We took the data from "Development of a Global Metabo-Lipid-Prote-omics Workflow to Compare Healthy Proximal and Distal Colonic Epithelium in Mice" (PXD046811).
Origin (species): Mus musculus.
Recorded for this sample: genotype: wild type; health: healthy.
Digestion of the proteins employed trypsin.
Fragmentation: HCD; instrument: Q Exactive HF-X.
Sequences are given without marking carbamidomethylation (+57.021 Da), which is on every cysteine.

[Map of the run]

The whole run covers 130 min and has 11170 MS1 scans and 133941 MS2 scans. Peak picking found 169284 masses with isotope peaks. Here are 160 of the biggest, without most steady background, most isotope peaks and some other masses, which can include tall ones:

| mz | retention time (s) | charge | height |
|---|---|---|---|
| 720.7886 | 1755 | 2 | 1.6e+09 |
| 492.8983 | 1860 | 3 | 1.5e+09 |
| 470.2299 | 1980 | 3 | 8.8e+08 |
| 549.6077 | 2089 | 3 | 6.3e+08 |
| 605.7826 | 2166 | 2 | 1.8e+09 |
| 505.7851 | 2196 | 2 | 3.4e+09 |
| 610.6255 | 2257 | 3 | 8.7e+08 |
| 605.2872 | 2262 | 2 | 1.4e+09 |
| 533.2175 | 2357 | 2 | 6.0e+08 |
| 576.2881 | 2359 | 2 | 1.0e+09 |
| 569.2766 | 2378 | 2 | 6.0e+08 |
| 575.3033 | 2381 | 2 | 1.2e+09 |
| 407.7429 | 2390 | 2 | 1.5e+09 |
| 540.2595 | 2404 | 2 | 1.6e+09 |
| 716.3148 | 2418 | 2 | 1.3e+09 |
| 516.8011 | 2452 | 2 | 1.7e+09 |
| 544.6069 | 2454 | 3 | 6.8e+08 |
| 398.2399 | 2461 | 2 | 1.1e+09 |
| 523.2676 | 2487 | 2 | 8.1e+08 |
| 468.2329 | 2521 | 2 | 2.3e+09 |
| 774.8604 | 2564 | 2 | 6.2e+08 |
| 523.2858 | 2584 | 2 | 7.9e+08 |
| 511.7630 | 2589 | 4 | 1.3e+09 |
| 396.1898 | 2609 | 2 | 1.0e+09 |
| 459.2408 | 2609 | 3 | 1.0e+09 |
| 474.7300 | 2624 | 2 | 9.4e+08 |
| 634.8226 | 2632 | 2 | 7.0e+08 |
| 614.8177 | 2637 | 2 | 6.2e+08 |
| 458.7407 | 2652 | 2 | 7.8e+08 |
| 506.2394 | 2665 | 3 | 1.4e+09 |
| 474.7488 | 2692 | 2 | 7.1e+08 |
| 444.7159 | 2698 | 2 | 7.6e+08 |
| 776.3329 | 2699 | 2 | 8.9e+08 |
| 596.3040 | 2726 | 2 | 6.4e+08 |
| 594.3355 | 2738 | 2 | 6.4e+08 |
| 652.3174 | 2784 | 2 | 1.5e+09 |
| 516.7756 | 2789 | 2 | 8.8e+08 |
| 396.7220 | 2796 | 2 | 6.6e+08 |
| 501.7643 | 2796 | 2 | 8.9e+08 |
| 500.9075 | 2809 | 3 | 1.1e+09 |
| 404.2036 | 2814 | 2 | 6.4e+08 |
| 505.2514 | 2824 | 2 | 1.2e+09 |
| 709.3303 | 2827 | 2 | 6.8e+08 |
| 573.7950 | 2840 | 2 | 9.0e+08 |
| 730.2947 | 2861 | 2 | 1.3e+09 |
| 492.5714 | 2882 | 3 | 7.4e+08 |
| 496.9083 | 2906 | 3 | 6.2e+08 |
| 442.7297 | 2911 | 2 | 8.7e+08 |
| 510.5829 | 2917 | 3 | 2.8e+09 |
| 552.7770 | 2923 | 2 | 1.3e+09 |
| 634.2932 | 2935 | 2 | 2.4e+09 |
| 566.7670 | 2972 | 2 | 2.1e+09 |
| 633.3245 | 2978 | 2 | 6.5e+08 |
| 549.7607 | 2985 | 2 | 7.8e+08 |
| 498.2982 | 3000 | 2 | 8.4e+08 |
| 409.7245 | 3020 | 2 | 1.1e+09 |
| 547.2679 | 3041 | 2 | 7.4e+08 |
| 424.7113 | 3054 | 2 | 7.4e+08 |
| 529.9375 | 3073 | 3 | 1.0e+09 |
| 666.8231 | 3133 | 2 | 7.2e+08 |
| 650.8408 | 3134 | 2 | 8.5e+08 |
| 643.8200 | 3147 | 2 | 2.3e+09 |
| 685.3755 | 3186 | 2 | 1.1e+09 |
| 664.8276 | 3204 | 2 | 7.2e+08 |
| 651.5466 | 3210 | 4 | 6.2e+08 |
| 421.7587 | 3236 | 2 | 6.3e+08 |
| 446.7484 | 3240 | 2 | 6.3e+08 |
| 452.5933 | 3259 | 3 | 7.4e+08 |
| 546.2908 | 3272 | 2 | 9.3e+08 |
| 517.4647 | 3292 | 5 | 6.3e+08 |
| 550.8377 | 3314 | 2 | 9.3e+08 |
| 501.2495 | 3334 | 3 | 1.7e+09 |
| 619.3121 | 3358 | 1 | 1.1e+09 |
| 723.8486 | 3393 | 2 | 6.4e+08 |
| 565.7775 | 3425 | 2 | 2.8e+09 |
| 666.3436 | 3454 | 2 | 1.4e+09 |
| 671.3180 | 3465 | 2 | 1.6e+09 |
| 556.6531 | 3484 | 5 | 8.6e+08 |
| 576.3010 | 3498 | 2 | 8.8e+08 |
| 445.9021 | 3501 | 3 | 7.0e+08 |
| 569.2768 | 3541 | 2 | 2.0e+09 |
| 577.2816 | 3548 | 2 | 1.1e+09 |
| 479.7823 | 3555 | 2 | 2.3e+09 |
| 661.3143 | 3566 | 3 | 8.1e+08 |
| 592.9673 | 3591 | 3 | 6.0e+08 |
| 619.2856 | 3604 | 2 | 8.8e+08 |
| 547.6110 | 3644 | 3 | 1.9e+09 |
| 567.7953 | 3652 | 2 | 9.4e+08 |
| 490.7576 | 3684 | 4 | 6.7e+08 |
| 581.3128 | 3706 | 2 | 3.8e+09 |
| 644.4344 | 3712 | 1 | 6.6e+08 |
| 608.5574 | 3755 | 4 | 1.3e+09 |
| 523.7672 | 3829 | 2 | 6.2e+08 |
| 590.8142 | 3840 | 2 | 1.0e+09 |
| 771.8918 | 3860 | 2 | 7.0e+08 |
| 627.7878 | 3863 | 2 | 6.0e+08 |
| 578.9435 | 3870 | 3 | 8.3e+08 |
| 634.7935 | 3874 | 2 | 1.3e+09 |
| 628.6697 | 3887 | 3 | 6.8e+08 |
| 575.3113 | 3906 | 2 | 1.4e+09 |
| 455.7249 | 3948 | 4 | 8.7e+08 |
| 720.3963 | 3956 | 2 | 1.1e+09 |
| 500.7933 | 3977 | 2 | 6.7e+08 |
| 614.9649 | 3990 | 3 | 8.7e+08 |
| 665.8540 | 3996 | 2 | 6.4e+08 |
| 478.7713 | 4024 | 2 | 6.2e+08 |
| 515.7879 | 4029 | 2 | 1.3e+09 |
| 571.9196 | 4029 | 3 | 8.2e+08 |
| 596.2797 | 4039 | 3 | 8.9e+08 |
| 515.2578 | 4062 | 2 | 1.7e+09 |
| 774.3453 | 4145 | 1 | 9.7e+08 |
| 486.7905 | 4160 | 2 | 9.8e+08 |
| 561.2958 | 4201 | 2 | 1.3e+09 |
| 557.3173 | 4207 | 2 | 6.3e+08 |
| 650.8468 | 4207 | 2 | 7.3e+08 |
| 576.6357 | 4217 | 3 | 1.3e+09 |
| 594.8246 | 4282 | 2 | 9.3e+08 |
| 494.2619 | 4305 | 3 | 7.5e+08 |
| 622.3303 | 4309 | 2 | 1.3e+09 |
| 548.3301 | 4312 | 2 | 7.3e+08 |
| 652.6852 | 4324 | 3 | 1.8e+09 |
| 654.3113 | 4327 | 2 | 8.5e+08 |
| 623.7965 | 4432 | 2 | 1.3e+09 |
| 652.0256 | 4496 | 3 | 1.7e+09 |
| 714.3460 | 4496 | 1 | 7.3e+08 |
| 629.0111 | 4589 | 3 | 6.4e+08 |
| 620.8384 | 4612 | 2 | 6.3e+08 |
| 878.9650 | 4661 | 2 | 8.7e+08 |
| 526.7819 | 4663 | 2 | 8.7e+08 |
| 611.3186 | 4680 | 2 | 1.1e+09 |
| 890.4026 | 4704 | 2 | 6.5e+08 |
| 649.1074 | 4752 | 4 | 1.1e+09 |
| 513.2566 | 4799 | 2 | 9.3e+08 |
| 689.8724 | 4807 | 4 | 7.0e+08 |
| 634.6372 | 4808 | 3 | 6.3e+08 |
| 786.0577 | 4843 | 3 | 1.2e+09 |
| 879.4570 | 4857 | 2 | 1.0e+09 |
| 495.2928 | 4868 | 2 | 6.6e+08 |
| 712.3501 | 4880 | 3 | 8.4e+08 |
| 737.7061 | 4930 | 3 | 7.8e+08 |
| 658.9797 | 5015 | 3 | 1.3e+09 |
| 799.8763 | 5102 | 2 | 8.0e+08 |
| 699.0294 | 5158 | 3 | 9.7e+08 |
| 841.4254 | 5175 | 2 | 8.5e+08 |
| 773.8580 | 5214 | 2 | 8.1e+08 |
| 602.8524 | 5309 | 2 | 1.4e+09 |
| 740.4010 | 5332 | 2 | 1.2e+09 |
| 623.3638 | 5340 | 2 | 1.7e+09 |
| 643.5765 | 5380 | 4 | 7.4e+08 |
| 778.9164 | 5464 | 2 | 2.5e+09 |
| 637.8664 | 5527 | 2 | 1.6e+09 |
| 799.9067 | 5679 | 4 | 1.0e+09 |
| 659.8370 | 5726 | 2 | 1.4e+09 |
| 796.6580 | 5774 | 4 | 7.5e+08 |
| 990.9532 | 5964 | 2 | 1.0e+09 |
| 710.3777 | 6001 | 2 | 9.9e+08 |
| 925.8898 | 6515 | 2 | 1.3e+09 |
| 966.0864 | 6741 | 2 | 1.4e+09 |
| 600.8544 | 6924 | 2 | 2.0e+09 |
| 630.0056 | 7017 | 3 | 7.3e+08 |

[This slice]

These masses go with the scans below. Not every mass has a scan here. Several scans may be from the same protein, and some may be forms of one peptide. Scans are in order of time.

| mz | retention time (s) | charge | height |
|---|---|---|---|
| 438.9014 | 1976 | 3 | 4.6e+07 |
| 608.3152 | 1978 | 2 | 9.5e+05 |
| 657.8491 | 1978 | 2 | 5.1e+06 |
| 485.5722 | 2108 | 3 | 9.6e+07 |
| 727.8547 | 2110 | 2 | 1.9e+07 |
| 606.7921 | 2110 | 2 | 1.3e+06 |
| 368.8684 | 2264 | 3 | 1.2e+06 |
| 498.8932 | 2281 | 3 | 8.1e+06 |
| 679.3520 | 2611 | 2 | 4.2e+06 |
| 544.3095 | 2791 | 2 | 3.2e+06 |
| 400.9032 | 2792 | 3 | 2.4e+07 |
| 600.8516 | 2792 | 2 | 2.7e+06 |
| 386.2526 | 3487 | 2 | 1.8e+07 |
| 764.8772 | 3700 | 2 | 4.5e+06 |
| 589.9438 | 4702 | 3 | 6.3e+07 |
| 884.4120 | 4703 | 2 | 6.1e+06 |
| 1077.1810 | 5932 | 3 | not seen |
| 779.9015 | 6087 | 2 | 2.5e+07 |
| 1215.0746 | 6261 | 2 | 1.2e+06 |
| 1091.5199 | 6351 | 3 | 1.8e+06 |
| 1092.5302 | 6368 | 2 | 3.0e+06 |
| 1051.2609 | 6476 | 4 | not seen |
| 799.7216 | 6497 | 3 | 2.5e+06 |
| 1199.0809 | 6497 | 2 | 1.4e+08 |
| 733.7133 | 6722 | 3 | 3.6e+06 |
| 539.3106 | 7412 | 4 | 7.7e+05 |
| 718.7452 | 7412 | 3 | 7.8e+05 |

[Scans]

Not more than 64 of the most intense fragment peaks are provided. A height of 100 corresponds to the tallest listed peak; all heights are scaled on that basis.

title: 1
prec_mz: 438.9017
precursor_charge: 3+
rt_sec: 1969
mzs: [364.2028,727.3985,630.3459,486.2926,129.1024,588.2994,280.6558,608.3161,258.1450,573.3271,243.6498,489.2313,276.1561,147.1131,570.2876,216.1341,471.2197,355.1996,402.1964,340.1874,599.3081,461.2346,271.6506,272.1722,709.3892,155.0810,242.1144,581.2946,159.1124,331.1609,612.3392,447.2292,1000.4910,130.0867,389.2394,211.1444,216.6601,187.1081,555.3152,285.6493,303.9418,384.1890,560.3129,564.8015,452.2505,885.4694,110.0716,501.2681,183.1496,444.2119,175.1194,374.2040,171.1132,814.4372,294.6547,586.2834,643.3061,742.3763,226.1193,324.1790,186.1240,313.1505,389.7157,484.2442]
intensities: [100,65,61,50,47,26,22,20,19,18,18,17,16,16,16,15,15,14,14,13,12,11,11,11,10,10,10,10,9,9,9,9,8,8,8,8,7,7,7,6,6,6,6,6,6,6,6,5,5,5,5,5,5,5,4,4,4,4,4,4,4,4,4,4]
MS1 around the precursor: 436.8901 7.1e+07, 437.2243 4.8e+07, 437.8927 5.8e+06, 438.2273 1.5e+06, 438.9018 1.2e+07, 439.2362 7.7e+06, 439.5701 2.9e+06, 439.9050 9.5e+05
What it could be: {"VSKDASPGSPLEK": "99%"}
Protein: Hydroxymethylglutaryl-CoA synthase, mitochondrial (Hmgcs2, P54869)
Identified fragments: 364.2028 y7²⁺, 727.3985 y7, 630.3459 y6, 486.2926 y4, 129.1024 y1-H2O, 588.2994 b6, 608.3161 y12²⁺, 258.1450 y2-H2O, 573.3271 y5, 243.6498 y4²⁺, 276.1561 y2, 147.1131 y1, 570.2876 b6-H2O, 216.1341 int SK, 355.1996 y7-H2O²⁺, 402.1964 int SKDA, 340.1874 int PLE, 599.3081 y12-H2O²⁺, 709.3892 y7-H2O, 155.0810 int PG, 242.1144 int SPG, 581.2946 int PGSPLE, 159.1124 a2, 331.1609 int SKD, 612.3392 y6-H2O, 1000.4910 y10, 130.0867 y1-NH3, 389.2394 y3, 211.1444 int PL, 187.1081 b2, 555.3152 y5-H2O, 285.6493 b6-H2O²⁺, 564.8015 y11²⁺, 452.2505 int PGSPL, 885.4694 y9, 501.2681 b5, 183.1496 int PL-CO, 814.4372 y8, 294.6547 b6²⁺, 742.3763 b8, 313.1505 int ASPG, 484.2442 b5-NH3

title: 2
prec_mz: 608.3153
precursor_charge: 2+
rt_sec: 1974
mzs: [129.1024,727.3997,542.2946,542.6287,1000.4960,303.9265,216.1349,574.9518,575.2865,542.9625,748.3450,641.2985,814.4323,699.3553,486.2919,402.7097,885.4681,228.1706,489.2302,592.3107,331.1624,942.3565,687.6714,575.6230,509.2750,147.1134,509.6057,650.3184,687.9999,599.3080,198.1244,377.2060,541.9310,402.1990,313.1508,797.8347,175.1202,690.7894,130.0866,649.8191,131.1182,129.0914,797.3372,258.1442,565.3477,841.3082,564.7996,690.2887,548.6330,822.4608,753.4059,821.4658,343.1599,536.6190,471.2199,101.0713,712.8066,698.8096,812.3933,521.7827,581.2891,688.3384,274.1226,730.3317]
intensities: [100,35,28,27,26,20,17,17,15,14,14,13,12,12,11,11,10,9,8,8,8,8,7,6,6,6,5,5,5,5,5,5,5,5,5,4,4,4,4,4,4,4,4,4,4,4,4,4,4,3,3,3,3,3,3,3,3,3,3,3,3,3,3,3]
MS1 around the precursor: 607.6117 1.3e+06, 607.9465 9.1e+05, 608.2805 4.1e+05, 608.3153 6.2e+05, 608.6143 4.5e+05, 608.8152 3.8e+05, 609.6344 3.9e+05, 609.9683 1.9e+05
Compared with scan 1, this peptide measures about 99.07 Da lighter. The two peak together, so the shorter may have broken off the longer in the ion source. The peaks in common include that scan's y1, y4, y7, y8, y9, y10 and y11²⁺. Moved by the same mass: that scan's b5 to 402.1990 (b4 here), b6 to 489.2302 (b5 here).
What it could be: {"SKDASPGSPLEK": "99%"}
Protein: Hydroxymethylglutaryl-CoA synthase, mitochondrial (Hmgcs2, P54869)
Identified fragments: 129.1024 y1-H2O, 727.3997 y7, 1000.4960 y10, 216.1349 b2, 814.4323 y8, 486.2919 y4, 885.4681 y9, 489.2302 b5, 331.1624 b3, 147.1134 y1, 599.3080 precursor-H2O²⁺, 198.1244 b2-H2O, 402.1990 b4, 313.1508 b3-H2O, 130.0866 y1-NH3, 258.1442 y2-H2O, 564.7996 y11²⁺, 471.2199 b5-H2O, 730.3317 b8

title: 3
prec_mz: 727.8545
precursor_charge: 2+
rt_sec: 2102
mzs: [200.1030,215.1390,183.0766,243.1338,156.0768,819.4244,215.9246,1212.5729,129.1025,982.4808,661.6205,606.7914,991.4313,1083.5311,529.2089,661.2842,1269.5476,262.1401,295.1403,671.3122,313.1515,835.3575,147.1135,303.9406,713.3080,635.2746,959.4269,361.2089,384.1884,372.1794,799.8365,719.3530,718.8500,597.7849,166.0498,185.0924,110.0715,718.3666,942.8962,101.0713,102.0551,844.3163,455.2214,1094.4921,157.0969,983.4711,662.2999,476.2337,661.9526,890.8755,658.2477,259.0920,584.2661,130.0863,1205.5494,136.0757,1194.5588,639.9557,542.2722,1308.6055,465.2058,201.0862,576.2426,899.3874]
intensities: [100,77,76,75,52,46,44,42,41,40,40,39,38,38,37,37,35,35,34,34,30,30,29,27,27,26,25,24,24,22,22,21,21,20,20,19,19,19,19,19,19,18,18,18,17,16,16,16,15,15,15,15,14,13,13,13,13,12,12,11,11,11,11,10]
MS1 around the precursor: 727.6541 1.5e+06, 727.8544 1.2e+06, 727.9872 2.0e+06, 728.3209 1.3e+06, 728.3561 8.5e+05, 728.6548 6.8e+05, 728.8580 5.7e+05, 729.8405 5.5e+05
What it could be: {"LEETYTNKDVDK": "99%"}
Protein: Hydroxymethylglutaryl-CoA synthase, mitochondrial (Hmgcs2, P54869)
Identified fragments: 215.1390 a2, 243.1338 b2, 819.4244 y7, 1212.5729 y10, 129.1025 y1-H2O, 982.4808 y8, 606.7914 y10²⁺, 1083.5311 y9, 262.1401 y2, 671.3122 y11²⁺, 147.1135 y1, 361.2089 y3, 372.1794 b3, 719.3530 precursor-NH3²⁺, 718.8500 precursor-H2O²⁺, 597.7849 y10-H2O²⁺, 718.3666 y6, 102.0551 imm. E, 455.2214 b4-H2O, 1094.4921 b9, 662.2999 y11-H2O²⁺, 476.2337 y4, 259.0920 int EE, 130.0863 y1-NH3, 136.0757 imm. Y, 1194.5588 y10-H2O, 542.2722 y9²⁺, 1308.6055 b11

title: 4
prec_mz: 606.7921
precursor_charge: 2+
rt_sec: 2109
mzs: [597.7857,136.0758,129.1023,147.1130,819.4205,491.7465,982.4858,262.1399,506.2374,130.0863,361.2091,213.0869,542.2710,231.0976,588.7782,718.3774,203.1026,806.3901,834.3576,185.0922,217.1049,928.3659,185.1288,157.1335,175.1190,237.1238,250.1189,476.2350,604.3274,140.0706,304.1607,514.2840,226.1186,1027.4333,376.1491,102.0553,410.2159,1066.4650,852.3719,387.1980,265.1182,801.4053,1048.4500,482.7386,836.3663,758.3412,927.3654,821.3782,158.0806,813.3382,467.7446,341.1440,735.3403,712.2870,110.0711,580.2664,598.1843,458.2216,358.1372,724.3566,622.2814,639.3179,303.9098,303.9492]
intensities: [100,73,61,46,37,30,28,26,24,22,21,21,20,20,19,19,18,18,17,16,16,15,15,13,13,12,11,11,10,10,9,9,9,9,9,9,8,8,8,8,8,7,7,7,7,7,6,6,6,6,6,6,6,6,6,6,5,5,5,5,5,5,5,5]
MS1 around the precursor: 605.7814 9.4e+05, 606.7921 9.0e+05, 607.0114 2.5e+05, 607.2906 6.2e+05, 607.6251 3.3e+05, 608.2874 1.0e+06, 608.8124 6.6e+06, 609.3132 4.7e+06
Compared with scan 3, the neutral mass is about 242.12 Da lighter. The two peak together, so the shorter may have broken off the longer in the ion source. Shared peaks include that scan's y1, y2, y3, y4, y6, y7, y8 and y9²⁺. Shifted by that mass: scan 3's b9 to 852.3719 (b7 here), b11 to 1066.4650 (b9 here).
What it could be: {"ETYTNKDVDK": "99%"}
Protein: Hydroxymethylglutaryl-CoA synthase, mitochondrial (Hmgcs2, P54869)
Identified fragments: 597.7857 precursor-H2O²⁺, 136.0758 imm. Y, 129.1023 y1-H2O, 147.1130 y1, 819.4205 y7, 491.7465 y8²⁺, 982.4858 y8, 262.1399 y2, 130.0863 y1-NH3, 361.2091 y3, 213.0869 b2-H2O, 542.2710 y9²⁺, 231.0976 b2, 718.3774 y6, 203.1026 a2, 834.3576 b7-H2O, 237.1238 int TY-CO, 476.2350 y4, 604.3274 y5, 376.1491 b3-H2O, 102.0553 a1, 410.2159 y7²⁺, 1066.4650 b9, 852.3719 b7, 265.1182 int TY, 801.4053 y7-H2O, 1048.4500 b9-H2O, 482.7386 y8-H2O²⁺, 458.2216 y4-H2O

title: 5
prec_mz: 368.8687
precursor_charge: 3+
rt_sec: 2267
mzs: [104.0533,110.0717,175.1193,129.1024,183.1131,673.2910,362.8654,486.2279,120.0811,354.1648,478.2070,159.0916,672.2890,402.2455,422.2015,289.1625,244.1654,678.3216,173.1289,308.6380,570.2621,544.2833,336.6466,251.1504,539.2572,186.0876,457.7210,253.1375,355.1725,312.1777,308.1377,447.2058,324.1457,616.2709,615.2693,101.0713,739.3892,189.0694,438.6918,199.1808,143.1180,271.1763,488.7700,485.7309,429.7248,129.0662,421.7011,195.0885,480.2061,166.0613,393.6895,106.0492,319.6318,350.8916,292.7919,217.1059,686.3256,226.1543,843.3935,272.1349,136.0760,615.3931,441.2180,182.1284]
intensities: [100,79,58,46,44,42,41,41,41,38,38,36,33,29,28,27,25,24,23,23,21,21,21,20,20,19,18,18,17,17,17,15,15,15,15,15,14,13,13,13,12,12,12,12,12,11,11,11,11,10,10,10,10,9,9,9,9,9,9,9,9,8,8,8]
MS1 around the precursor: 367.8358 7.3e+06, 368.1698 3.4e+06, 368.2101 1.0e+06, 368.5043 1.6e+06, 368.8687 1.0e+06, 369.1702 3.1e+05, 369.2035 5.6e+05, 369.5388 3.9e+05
What it could be: {"QSRPSFINR": "99%"}
Protein: Tumor protein p63-regulated gene 1-like protein (Tprg1l, Q9DBS2)
Identified fragments: 175.1193 y1, 362.8654 precursor-H2O³⁺, 120.0811 imm. F, 402.2455 y3, 289.1625 y2, 539.2572 b5-NH3, 355.1725 b3-NH3, 101.0713 a1, 488.7700 y8²⁺, 686.3256 b6-NH3, 272.1349 y2-NH3

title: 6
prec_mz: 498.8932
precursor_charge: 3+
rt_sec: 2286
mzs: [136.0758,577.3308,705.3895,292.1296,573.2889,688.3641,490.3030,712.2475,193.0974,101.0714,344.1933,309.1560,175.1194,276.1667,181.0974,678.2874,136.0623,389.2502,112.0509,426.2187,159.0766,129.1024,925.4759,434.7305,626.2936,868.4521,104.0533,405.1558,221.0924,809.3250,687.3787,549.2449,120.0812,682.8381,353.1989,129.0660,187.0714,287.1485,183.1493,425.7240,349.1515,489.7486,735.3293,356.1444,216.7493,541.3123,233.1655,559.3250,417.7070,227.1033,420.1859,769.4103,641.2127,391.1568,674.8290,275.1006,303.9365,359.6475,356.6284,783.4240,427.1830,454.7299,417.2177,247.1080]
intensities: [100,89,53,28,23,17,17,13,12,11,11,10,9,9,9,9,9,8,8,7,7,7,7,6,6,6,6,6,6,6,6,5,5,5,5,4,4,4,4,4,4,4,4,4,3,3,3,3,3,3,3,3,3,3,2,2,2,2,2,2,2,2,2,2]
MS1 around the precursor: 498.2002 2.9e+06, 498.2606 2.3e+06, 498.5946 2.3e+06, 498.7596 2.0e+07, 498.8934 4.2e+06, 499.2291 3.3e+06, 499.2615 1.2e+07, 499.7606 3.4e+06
What it could be: {"MTCAYYSAISEAK": "60%"}
Protein: Mediator of RNA polymerase II transcription subunit 12-like protein (Med12l, Q8BQM9), if the peptide is right
Identified fragments: 136.0758 imm. Y, 705.3895 y7, 688.3641 y7-NH3, 344.1933 y7-H2O²⁺, 426.2187 y8-NH3²⁺, 129.1024 y1-H2O, 434.7305 y8²⁺, 868.4521 y8, 104.0533 imm. M, 687.3787 y7-H2O, 353.1989 y7²⁺, 425.7240 y8-H2O²⁺
Likely also present: AGYQSTLTR, charge 2, m/z 498.76; its peaks: 129.0660 b2, 175.1194 y1, 276.1667 y2, 292.1296 b3, 389.2502 y3, 420.1859 b4, 577.3308 y5, 925.4759 y8

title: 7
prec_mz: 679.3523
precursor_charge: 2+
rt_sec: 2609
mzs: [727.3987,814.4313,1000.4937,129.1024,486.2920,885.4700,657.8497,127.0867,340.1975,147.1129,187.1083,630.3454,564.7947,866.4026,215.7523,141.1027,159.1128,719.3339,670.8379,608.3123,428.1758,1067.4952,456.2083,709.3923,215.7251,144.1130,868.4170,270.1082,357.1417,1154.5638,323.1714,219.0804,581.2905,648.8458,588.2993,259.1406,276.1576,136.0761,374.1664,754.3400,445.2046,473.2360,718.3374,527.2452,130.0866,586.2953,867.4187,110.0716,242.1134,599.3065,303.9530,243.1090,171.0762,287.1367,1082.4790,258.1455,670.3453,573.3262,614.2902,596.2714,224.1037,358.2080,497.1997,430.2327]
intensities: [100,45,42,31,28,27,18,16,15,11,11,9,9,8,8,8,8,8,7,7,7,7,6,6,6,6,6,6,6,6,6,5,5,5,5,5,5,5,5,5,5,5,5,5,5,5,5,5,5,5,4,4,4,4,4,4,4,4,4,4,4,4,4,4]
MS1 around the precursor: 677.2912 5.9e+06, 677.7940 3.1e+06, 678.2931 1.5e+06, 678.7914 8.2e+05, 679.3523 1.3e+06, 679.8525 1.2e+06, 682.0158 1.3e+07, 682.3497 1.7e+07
Relative to scan 1, this peptide measures about 43.01 Da heavier. Recurring here: that scan's y2, y4, y5, y6, y7, y8, y9 and y10.
What it could be: {"VSK(+43.01)DASPGSPLEK": "65%", "(+43.01)-VSKDASPGSPLEK": "25%"}
Protein: Hydroxymethylglutaryl-CoA synthase, mitochondrial (Hmgcs2, P54869)
Identified fragments (top candidate): 727.3987 y7, 814.4313 y8, 1000.4937 y10, 129.1024 y1-H2O, 486.2920 y4, 885.4700 y9, 340.1975 b3-H2O, 147.1129 y1, 187.1083 b2, 630.3454 y6, 159.1128 a2, 670.8379 precursor-NH3²⁺, 456.2083 b4-NH3, 709.3923 y7-H2O, 1154.5638 y11-NH3, 581.2905 int PGSPLE, 259.1406 int SK(+43.01), 276.1576 y2, 374.1664 int SK(+43.01)D, 445.2046 int SK(+43.01)DA, 473.2360 b4, 527.2452 b5-NH3, 130.0866 y1-NH3, 242.1134 int SPG, 287.1367 int K(+43.01)D, 258.1455 y2-H2O, 670.3453 precursor-H2O²⁺, 573.3262 y5, 224.1037 int SPG-H2O, 358.2080 b3

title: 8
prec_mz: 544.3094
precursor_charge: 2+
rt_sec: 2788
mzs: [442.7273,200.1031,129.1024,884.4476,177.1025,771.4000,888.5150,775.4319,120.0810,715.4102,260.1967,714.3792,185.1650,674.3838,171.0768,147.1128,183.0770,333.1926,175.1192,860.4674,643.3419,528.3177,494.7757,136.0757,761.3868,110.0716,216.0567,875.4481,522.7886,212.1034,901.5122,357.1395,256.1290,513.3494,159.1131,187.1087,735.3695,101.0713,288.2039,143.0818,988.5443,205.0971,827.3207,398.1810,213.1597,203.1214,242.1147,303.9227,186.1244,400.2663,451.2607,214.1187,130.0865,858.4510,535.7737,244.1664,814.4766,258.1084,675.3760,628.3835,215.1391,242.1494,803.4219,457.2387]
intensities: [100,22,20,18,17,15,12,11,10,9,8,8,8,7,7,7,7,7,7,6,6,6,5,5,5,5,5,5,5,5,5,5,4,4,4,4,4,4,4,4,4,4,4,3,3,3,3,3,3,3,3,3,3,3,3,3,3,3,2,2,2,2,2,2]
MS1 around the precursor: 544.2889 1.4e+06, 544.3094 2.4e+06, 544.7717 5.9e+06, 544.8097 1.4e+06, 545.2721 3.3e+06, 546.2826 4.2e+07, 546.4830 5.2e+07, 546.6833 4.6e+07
What it could be: {"VSSVSDLPKR": "90%"}
Protein: Hydroxymethylglutaryl-CoA synthase, mitochondrial (Hmgcs2, P54869)
Identified fragments: 715.4102 y6, 175.1192 y1, 494.7757 y9²⁺, 901.5122 y8, 256.1290 b3-H2O, 513.3494 y4, 159.1131 a2, 187.1087 b2, 988.5443 y9, 400.2663 y3, 451.2607 y8²⁺, 814.4766 y7, 628.3835 y5

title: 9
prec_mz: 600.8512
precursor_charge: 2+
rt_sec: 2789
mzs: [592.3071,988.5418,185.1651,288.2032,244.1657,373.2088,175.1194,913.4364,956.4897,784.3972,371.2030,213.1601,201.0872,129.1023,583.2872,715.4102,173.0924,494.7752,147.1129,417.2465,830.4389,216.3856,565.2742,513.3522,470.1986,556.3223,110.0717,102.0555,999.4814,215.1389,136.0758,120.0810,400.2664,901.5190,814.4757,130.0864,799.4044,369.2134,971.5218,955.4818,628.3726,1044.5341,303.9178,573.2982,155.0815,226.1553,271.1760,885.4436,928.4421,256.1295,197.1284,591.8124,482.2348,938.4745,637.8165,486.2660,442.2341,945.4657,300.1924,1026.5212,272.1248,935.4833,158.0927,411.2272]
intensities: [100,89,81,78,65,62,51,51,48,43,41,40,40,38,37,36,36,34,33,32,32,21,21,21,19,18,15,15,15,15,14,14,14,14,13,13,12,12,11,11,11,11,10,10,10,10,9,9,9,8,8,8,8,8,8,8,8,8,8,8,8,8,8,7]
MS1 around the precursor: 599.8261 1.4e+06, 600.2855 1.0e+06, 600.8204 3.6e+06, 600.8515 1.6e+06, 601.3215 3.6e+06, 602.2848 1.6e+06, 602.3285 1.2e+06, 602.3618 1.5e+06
Relative to scan 8, this peptide measures about 113.08 Da heavier. The two peak together, so the shorter may have broken off the longer in the ion source. Shared peaks include that scan's y3, y4, y5, y6, y7, y8, y9 and y9²⁺. Shifted by that mass: scan 8's b2 to 300.1924 (b3 here).
What it could be: {"LVSSVSDLPKR": "99%"}
Protein: Hydroxymethylglutaryl-CoA synthase, mitochondrial (Hmgcs2, P54869)
Identified fragments: 988.5418 y9, 185.1651 a2, 373.2088 int VSSV, 175.1194 y1, 213.1601 b2, 715.4102 y6, 494.7752 y9²⁺, 513.3522 y4, 400.2664 y3, 901.5190 y8, 814.4757 y7, 369.2134 b4-H2O, 971.5218 y9-NH3, 628.3726 y5, 486.2660 y9-NH3²⁺, 300.1924 b3, 158.0927 y1-NH3
Likely also present: RVDALNDEIR, charge 2, m/z 600.82; its peaks: 288.2032 y2, 371.2030 b3, 417.2465 y3, 784.3972 b7, 830.4389 y7, 913.4364 b8, 945.4657 y8, 1026.5212 b9, 1044.5341 y9

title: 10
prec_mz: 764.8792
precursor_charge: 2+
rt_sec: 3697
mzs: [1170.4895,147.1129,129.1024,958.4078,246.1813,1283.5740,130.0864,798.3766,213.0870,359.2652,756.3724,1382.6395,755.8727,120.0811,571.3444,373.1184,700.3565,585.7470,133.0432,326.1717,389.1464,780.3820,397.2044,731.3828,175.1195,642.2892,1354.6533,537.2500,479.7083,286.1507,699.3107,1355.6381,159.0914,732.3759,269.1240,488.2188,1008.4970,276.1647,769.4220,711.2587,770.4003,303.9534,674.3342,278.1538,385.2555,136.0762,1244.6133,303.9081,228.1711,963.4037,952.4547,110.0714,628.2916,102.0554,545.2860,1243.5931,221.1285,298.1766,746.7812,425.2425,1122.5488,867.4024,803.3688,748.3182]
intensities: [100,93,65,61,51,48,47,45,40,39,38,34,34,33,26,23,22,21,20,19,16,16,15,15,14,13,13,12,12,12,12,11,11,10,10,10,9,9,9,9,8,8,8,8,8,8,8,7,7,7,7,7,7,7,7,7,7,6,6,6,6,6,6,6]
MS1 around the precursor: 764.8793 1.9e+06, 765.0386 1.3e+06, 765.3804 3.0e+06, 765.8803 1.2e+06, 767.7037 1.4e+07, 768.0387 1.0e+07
What it could be: {"ERYSYVCPDLVK": "99%"}
Protein: Actin-related protein 3 (Actr3, Q99JY9)
Identified fragments: 1170.4895 b9, 147.1129 y1, 129.1024 y1-H2O, 958.4078 b7, 246.1813 y2, 1283.5740 b10, 130.0864 y1-NH3, 798.3766 b6, 213.0870 int PD, 359.2652 y3, 756.3724 precursor-H2O²⁺ iso1, 1382.6395 b11, 755.8727 precursor-H2O²⁺, 571.3444 y5, 373.1184 int CPD, 700.3565 y11²⁺, 585.7470 b9²⁺, 133.0432 imm. C(cam), 326.1717 int PDL, 731.3828 y6, 642.2892 b10²⁺, 1354.6533 a11, 479.7083 b7²⁺, 286.1507 b2, 699.3107 b5, 269.1240 b2-NH3, 136.0762 imm. Y, 228.1711 y2-H2O, 102.0554 a1, 1243.5931 y10, 425.2425 int PDLV

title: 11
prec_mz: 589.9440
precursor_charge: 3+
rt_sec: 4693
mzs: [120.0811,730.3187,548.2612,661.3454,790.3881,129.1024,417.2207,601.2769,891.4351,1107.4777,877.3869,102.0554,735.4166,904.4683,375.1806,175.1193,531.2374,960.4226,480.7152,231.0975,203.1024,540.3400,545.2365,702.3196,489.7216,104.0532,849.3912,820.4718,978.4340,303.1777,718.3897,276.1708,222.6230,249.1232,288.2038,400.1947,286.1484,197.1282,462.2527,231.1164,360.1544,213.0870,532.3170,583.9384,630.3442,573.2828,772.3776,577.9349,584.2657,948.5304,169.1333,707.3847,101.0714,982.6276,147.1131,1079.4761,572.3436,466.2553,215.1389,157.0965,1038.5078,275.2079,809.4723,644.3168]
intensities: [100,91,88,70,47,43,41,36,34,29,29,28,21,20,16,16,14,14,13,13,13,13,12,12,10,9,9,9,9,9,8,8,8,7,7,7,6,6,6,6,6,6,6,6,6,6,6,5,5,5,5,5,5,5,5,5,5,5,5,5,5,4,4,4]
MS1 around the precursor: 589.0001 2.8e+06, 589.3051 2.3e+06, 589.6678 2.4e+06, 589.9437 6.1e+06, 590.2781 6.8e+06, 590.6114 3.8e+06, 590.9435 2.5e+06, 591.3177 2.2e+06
What it could be: {"RMSPEEFTEIMNQR": "99%"}
Protein: Hydroxymethylglutaryl-CoA synthase, mitochondrial (Hmgcs2, P54869)
Identified fragments: 120.0811 imm. F, 730.3187 b6, 548.2612 y4, 661.3454 y5, 790.3881 y6, 417.2207 y3, 601.2769 b5, 891.4351 y7, 1107.4777 b9, 877.3869 b7, 102.0554 imm. E, 375.1806 b3, 175.1193 y1, 531.2374 y4-NH3, 960.4226 b8-H2O, 480.7152 b8-H2O²⁺, 231.0975 int TE, 203.1024 int TE-CO, 545.2365 b9-H2O²⁺, 702.3196 a6, 489.7216 b8²⁺, 104.0532 imm. M, 849.3912 a7, 978.4340 b8, 303.1777 y2, 249.1232 int FT, 400.1947 y3-NH3, 286.1484 y2-NH3, 213.0870 int TE-H2O, 583.9384 precursor-H2O³⁺, 573.2828 a5, 772.3776 y6-H2O, 101.0714 imm. Q, 1079.4761 a9, 1038.5078 y8, 644.3168 y5-NH3

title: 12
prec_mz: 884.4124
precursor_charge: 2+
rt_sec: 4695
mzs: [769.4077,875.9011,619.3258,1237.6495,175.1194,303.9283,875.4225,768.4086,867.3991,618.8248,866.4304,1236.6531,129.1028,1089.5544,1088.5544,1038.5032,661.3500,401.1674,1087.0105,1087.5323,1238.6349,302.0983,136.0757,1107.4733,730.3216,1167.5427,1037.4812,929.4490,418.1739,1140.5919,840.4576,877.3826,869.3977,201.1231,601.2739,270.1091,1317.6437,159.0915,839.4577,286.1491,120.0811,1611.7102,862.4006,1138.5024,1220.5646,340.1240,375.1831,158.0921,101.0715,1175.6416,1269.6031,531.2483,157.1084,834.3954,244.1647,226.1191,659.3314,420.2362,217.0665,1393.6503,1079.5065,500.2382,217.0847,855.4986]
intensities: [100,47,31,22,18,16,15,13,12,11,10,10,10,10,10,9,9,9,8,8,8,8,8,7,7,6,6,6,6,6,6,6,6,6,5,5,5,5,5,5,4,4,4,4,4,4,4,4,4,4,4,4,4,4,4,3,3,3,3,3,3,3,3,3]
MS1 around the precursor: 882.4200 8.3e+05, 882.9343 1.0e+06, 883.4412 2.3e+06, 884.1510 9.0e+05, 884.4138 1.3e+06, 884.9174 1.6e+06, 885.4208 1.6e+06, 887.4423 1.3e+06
The same neutral mass as scan 11, in a different charge state and at about the same time. Shared peaks include scan 11's b3, b5, b6, b7, b9, y1, y5 and y8.
What it could be: {"RMSPEEFTEIMNQR": "99%"}
Protein: Hydroxymethylglutaryl-CoA synthase, mitochondrial (Hmgcs2, P54869)
Identified fragments: 875.9011 precursor-NH3²⁺, 175.1194 y1, 875.4225 precursor-H2O²⁺, 1038.5032 y8, 661.3500 y5, 1107.4733 b9, 730.3216 b6, 1167.5427 y9, 877.3826 b7, 601.2739 b5, 286.1491 y2-NH3, 120.0811 imm. F, 1611.7102 y13, 1220.5646 b10, 375.1831 b3, 158.0921 y1-NH3, 101.0715 imm. Q, 157.1084 y1-H2O, 1393.6503 y11

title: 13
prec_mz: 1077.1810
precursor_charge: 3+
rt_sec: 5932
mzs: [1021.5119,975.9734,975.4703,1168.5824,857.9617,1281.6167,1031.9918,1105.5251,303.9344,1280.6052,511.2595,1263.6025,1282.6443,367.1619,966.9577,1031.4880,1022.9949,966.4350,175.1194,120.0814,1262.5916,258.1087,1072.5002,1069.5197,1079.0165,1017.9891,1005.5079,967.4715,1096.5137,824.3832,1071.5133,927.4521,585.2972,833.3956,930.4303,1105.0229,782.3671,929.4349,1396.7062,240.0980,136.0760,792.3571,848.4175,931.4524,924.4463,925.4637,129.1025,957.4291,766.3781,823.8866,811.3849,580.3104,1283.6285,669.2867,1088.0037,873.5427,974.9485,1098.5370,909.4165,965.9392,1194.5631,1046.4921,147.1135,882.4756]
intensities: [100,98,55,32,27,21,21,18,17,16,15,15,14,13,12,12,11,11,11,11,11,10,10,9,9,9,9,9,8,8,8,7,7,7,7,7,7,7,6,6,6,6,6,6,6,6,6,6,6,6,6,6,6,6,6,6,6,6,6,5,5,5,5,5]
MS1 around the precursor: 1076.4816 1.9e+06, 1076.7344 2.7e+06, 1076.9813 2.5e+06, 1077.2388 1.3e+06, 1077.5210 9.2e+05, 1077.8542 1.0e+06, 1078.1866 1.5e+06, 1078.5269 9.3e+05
What it could be: {"EQFYHKVNFSPPGDTSNLFPGTWYLER": "90%"}
Protein: Hydroxymethylglutaryl-CoA synthase, mitochondrial (Hmgcs2, P54869)
Identified fragments: 1021.5119 y8, 975.9734 y17²⁺ iso1, 975.4703 y17²⁺, 1168.5824 y9, 1281.6167 b10 iso1, 1031.9918 b18²⁺ iso1, 1280.6052 b10, 511.2595 y8²⁺, 1263.6025 b10-H2O iso1, 367.1619 int PPGD, 966.9577 y17-NH3²⁺, 1031.4880 b18²⁺, 966.4350 b17-NH3²⁺, 175.1194 y1, 120.0814 imm. F, 1262.5916 b10-H2O, 258.1087 b2, 1096.5137 b19-NH3²⁺, 824.3832 b14²⁺ iso1, 1071.5133 precursor-NH3³⁺, 833.3956 b6, 1105.0229 b19²⁺, 240.0980 b2-H2O, 136.0760 imm. Y, 823.8866 b14²⁺, 580.3104 y4, 974.9485 b17²⁺, 909.4165 b16-NH3²⁺, 965.9392 b17-H2O²⁺

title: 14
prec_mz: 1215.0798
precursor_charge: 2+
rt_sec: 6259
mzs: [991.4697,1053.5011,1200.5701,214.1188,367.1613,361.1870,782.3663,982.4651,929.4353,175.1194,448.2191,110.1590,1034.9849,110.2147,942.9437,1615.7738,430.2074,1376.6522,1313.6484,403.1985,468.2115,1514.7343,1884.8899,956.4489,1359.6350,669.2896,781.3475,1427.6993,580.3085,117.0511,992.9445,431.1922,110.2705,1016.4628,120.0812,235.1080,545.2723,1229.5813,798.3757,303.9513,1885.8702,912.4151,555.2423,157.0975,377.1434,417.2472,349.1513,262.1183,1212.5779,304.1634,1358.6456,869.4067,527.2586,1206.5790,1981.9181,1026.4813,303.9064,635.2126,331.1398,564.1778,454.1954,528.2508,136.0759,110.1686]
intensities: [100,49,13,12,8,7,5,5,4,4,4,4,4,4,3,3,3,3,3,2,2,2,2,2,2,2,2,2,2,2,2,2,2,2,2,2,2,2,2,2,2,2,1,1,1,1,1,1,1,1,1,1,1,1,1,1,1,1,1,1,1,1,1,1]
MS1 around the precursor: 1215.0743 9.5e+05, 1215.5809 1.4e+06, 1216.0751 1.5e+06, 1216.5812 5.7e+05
What it could be: {"VNFSPPGDTSNLFPGTW(+31.99)YLER": "90%"}
Protein: Hydroxymethylglutaryl-CoA synthase, mitochondrial (Hmgcs2, P54869)
Identified fragments: 991.4697 y17²⁺, 1053.5011 y8, 1200.5701 y9, 214.1188 b2, 367.1613 int PPGD, 361.1870 b3, 982.4651 y17-H2O²⁺, 175.1194 y1, 448.2191 b4, 1034.9849 y18²⁺, 942.9437 y16²⁺, 1615.7738 y13, 430.2074 b4-H2O, 1376.6522 b13, 1313.6484 y10, 403.1985 int FPGT, 468.2115 int PPGDT, 1514.7343 y12, 1884.8899 y16, 956.4489 y7, 1359.6350 b13-NH3, 781.3475 y5-NH3, 1427.6993 y11, 580.3085 y4, 431.1922 b4-NH3, 120.0812 imm. F, 235.1080 int FS, 545.2723 b5, 1229.5813 b12, 798.3757 y5, 555.2423 int PPGDTS, 377.1434 int GTW(+31.99), 417.2472 y3, 349.1513 int NFS, 262.1183 int NF, 304.1634 y2, 1358.6456 b13-H2O, 527.2586 b5-H2O, 1981.9181 y17, 1026.4813 y18-NH3²⁺, 331.1398 int NFS-H2O, 528.2508 b5-NH3, 136.0759 imm. Y

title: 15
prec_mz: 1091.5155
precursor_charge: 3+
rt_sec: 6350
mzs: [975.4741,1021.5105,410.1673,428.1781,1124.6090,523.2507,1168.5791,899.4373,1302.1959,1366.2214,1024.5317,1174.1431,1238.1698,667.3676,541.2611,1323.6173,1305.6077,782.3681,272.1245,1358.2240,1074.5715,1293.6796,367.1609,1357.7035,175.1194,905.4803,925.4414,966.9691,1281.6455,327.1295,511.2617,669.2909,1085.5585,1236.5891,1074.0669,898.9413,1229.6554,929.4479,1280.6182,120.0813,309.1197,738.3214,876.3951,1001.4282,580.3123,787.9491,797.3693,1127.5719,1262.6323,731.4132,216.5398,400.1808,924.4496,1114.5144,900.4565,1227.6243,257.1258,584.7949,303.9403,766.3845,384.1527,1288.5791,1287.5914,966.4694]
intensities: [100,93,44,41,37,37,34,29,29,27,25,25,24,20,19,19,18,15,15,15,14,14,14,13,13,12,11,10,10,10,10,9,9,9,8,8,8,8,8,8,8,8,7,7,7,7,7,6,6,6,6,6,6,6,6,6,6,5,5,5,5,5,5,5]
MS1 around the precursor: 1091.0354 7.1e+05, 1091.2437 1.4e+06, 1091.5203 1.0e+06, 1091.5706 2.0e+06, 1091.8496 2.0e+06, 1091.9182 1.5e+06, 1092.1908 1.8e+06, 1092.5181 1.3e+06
What it could be: {"EQFYHK(+43.01)VNFSPPGDTSNLFPGTWYLER": "25%", "(+43.01)-EQFYHKVNFSPPGDTSNLFPGTWYLER": "5%"}
Protein: Hydroxymethylglutaryl-CoA synthase, mitochondrial (Hmgcs2, P54869), if the peptide is right
Identified fragments (top candidate): 975.4741 b7, 1021.5105 y8, 1168.5791 y9, 1323.6173 b10, 1305.6077 b10-H2O, 367.1609 int PPGD, 175.1194 y1, 966.9691 y17-NH3²⁺, 1281.6455 y10, 511.2617 y8²⁺, 1236.5891 b9, 120.0813 imm. F, 876.3951 b6, 580.3123 y4, 924.4496 y7, 584.7949 y9²⁺, 766.3845 y5, 966.4694 y17-H2O²⁺

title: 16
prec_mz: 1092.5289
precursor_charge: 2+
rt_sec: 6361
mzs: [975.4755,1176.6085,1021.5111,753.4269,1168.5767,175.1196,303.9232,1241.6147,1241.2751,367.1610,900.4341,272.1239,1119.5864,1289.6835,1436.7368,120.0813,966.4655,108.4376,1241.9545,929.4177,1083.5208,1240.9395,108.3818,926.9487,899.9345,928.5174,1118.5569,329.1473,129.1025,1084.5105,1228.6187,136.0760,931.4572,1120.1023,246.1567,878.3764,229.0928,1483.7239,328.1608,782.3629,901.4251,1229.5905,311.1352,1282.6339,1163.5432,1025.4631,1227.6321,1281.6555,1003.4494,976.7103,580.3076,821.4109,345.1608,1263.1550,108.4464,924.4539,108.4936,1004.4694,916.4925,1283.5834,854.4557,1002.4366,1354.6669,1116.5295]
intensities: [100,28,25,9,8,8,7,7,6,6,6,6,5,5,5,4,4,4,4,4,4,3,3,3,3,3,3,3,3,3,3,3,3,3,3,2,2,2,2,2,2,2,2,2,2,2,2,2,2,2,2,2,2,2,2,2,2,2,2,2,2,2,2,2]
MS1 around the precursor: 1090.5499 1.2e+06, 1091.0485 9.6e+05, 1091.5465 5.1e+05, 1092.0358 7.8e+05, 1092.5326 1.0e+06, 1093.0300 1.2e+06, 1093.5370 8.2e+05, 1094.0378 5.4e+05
Compared with scan 13, this peptide measures about 1045.48 Da lighter. Recurring here: that scan's y1, y4, y8, y9 and y17²⁺.
What it could be: {"FSPPGDTSNLFPGTWYLER": "90%"}
Protein: Hydroxymethylglutaryl-CoA synthase, mitochondrial (Hmgcs2, P54869)
Identified fragments: 975.4755 y17²⁺, 1021.5111 y8, 1168.5767 y9, 175.1196 y1, 367.1610 int PPGD, 120.0813 imm. F, 966.4655 y17-H2O²⁺, 1083.5208 precursor-H2O²⁺, 926.9487 y16²⁺, 136.0760 imm. Y, 1163.5432 b11, 1281.6555 y10, 580.3076 y4, 924.4539 y7, 1004.4694 y8-NH3

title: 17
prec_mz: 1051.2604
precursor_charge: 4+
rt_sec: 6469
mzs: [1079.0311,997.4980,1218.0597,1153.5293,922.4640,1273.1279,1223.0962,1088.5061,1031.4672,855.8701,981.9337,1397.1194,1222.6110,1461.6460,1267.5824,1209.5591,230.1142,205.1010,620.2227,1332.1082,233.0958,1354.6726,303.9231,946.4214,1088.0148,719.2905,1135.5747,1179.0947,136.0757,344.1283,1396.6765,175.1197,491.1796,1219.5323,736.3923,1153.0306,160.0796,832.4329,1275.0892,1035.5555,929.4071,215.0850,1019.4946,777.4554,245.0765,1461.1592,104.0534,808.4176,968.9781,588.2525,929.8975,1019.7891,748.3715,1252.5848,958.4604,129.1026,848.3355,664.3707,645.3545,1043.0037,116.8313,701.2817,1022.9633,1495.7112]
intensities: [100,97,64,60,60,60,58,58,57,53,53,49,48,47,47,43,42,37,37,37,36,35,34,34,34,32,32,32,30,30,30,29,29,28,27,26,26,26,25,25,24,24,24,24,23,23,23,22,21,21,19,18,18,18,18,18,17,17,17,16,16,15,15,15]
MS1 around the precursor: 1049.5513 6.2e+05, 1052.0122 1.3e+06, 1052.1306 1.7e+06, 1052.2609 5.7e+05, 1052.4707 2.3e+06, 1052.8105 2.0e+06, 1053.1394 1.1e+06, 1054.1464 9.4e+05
What it could be: {"TKASLYLSTNNGN(-17.03)M(+15.99)YTSSLYGCLASLLSHHSAQELAGSR": "15%", "TKASLYLSTN(-17.03)NGNM(+15.99)YTSSLYGCLASLLSHHSAQELAGSR": "15%", "TKASLYLSTNN(-17.03)GNM(+15.99)YTSSLYGCLASLLSHHSAQELAGSR": "15%"}
Protein: Hydroxymethylglutaryl-CoA synthase, mitochondrial (Hmgcs2, P54869), if the peptide is right
Identified fragments (top candidate): 1079.0311 y20²⁺, 997.4980 y19²⁺, 1273.1279 y24²⁺, 1222.6110 y23²⁺, 1354.6726 y25²⁺, 1135.5747 y21²⁺, 1179.0947 y22²⁺, 136.0757 imm. Y, 175.1197 y1, 832.4329 y16²⁺, 777.4554 b7, 104.0534 imm. M, 968.9781 y18²⁺, 664.3707 b6

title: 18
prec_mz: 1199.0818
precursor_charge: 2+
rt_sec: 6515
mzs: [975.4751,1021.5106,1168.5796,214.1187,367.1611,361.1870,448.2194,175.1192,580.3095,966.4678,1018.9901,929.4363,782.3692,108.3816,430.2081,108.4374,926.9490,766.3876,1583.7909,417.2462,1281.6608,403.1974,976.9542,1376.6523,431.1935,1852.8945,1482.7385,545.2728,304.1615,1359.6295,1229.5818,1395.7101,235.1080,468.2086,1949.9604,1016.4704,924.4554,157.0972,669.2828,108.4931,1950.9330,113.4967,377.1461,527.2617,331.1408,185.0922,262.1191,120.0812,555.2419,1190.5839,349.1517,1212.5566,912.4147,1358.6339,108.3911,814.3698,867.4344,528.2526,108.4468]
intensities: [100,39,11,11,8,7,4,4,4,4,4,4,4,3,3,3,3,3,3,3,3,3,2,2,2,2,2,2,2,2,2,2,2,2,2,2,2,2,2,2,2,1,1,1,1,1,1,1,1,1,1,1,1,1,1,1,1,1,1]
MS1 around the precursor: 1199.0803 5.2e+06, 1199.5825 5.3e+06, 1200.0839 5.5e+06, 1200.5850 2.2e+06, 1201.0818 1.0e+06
Relative to scan 14, this peptide measures about 32.00 Da lighter. Shared peaks include that scan's b4, b5, b12, b13, y1, y2, y3 and y4. Moved by the same mass: that scan's y5 to 766.3876, y7 to 924.4554, y8 to 1021.5106, y9 to 1168.5796, y10 to 1281.6608.
What it could be: {"VNFSPPGDTSNLFPGTWYLER": "99%"}
Protein: Hydroxymethylglutaryl-CoA synthase, mitochondrial (Hmgcs2, P54869)
Identified fragments: 975.4751 y17²⁺, 1021.5106 y8, 1168.5796 y9, 214.1187 b2, 367.1611 int PPGD, 361.1870 b3, 448.2194 b4, 175.1192 y1, 580.3095 y4, 966.4678 y17-H2O²⁺, 1018.9901 y18²⁺, 430.2081 b4-H2O, 926.9490 y16²⁺, 766.3876 y5, 1583.7909 y13, 417.2462 y3, 1281.6608 y10, 403.1974 int FPGT, 1376.6523 b13, 431.1935 b4-NH3, 1852.8945 y16, 1482.7385 y12, 545.2728 b5, 304.1615 y2, 1359.6295 b13-NH3, 1229.5818 b12, 1395.7101 y11, 235.1080 int FS, 468.2086 int PPGDT, 924.4554 y7, 157.0972 int SP-CO, 527.2617 b5-H2O, 331.1408 int NFS-H2O, 185.0922 int SP, 262.1191 int NF, 120.0812 imm. F, 555.2419 int PPGDTS, 349.1517 int NFS, 1212.5566 b12-NH3, 1358.6339 b13-H2O, 814.3698 b8, 867.4344 y6

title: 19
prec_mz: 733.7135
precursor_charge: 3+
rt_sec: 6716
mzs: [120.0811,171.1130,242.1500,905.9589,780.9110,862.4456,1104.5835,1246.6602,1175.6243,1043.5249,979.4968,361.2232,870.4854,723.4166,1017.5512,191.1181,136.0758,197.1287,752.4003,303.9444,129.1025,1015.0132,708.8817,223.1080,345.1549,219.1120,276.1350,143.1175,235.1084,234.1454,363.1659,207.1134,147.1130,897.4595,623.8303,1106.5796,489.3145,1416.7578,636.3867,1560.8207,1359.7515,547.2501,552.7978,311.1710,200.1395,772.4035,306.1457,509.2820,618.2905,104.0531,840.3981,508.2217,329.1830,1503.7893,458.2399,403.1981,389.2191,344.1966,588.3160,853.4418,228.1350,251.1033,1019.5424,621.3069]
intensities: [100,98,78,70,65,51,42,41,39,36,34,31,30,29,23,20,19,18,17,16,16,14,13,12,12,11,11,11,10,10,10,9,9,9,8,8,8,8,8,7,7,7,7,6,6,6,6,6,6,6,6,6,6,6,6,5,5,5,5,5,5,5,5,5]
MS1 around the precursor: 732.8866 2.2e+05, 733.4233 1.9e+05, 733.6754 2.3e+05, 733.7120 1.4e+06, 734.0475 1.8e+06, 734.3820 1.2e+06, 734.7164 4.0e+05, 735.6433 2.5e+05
What it could be: {"IGAFSYGSGLAASFFSFRVSK": "99%"}
Protein: Hydroxymethylglutaryl-CoA synthase, mitochondrial (Hmgcs2, P54869)
Identified fragments: 120.0811 imm. F, 171.1130 b2, 242.1500 b3, 905.9589 y17²⁺, 780.9110 y15²⁺, 862.4456 y16²⁺, 1104.5835 y9, 1246.6602 y11, 1175.6243 y10, 1043.5249 y20²⁺, 979.4968 y18²⁺, 361.2232 a4, 870.4854 y7, 723.4166 y6, 1017.5512 y8, 191.1181 int AF-CO, 136.0758 imm. Y, 752.4003 y14²⁺, 129.1025 y1-H2O, 1015.0132 y19²⁺, 708.8817 y13²⁺, 223.1080 int SY-CO, 219.1120 int AF, 276.1350 int GAF, 143.1175 a2, 235.1084 int FS, 234.1454 y2, 363.1659 int GAFS, 207.1134 int FS-CO, 147.1130 y1, 623.8303 y11²⁺, 489.3145 y4, 1416.7578 y13, 636.3867 y5, 1560.8207 y15, 1359.7515 y12, 552.7978 y9²⁺, 772.4035 y15-NH3²⁺, 306.1457 int AFS, 509.2820 y8²⁺, 840.3981 b9, 329.1830 int SGLA, 1503.7893 y14, 458.2399 b5-H2O, 389.2191 b4, 588.3160 y10²⁺, 251.1033 int SY, 621.3069 b6-H2O

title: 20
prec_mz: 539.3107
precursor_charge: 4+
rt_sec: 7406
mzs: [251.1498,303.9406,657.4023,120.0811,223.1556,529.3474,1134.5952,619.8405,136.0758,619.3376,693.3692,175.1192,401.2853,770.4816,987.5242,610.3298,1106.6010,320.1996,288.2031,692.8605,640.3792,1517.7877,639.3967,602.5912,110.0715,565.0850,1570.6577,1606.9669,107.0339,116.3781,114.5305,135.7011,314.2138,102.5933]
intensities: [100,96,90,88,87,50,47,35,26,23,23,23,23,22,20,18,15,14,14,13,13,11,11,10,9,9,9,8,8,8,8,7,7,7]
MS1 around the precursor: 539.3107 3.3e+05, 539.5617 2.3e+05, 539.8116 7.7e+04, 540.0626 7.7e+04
What it could be: {"HIPIAGRDITYFIQQLLR": "90%"}
Protein: Actin-related protein 3 (Actr3, Q99JY9) (or a close relative)
Identified fragments: 251.1498 b2, 657.4023 y5, 120.0811 imm. F, 223.1556 a2, 529.3474 y4, 619.8405 b11²⁺ iso1, 136.0758 imm. Y, 619.3376 b11²⁺, 175.1192 y1, 401.2853 y3, 770.4816 y6, 610.3298 b11-H2O²⁺, 288.2031 y2, 692.8605 b12²⁺, 640.3792 y5-NH3, 110.0715 imm. H

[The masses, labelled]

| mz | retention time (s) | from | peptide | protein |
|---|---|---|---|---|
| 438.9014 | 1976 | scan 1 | VSKDASPGSPLEK | Hmgcs2 |
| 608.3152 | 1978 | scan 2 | SKDASPGSPLEK | Hmgcs2 |
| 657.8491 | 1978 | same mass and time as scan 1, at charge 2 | VSKDASPGSPLEK | Hmgcs2 |
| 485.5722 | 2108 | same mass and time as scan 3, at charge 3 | LEETYTNKDVDK | Hmgcs2 |
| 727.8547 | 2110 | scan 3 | LEETYTNKDVDK | Hmgcs2 |
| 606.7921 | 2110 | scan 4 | ETYTNKDVDK | Hmgcs2 |
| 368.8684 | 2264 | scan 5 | QSRPSFINR | Tprg1l |
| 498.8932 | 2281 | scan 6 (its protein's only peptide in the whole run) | MTCAYYSAISEAK (uncertain) | Med12l, if the peptide is right (rests on one peptide) |
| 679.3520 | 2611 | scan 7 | VSK(+43.01)DASPGSPLEK (site uncertain) | Hmgcs2 |
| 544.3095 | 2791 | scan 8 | VSSVSDLPKR | Hmgcs2 |
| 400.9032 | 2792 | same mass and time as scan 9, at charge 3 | LVSSVSDLPKR | Hmgcs2 |
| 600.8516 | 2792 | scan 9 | LVSSVSDLPKR | Hmgcs2 |
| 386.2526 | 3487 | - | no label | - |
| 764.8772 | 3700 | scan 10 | ERYSYVCPDLVK | Actr3 |
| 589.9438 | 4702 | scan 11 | RMSPEEFTEIMNQR | Hmgcs2 |
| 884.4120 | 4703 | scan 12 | RMSPEEFTEIMNQR | Hmgcs2 |
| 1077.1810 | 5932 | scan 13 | EQFYHKVNFSPPGDTSNLFPGTWYLER | Hmgcs2 |
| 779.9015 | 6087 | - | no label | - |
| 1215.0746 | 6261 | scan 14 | VNFSPPGDTSNLFPGTW(+31.99)YLER | Hmgcs2 |
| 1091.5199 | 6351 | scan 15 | EQFYHK(+43.01)VNFSPPGDTSNLFPGTWYLER (only a guess) | Hmgcs2, if the peptide is right |
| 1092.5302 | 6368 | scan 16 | FSPPGDTSNLFPGTWYLER | Hmgcs2 |
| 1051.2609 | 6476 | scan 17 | TKASLYLSTNNGN(-17.03)M(+15.99)YTSSLYGCLASLLSHHSAQELAGSR (only a guess) | Hmgcs2, if the peptide is right |
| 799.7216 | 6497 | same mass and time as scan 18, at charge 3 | VNFSPPGDTSNLFPGTWYLER | Hmgcs2 |
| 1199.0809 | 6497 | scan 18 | VNFSPPGDTSNLFPGTWYLER | Hmgcs2 |
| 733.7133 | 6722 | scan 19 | IGAFSYGSGLAASFFSFRVSK | Hmgcs2 |
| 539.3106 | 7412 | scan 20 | HIPIAGRDITYFIQQLLR | Actr3 (or a close relative) |
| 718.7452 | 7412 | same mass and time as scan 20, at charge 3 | HIPIAGRDITYFIQQLLR | Actr3 (or a close relative) |

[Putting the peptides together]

- Scans 1, 2, 3, 4, 7, 8, 9, 11, 12, 13, 14, 16, 18 and 19: 11 peptides of Hydroxymethylglutaryl-CoA synthase, mitochondrial (Hmgcs2, P54869). These scans cover residues 343-354, 407-448 and 454-494 of its 508 residues. Scans 15 and 17 may belong here too.
- Scans 10 and 20: 2 peptides of Actin-related protein 3 (Actr3, Q99JY9). These scans cover residues 192-209 and 229-240 of its 418 residues. 1 of the peptides could also come from a close relative.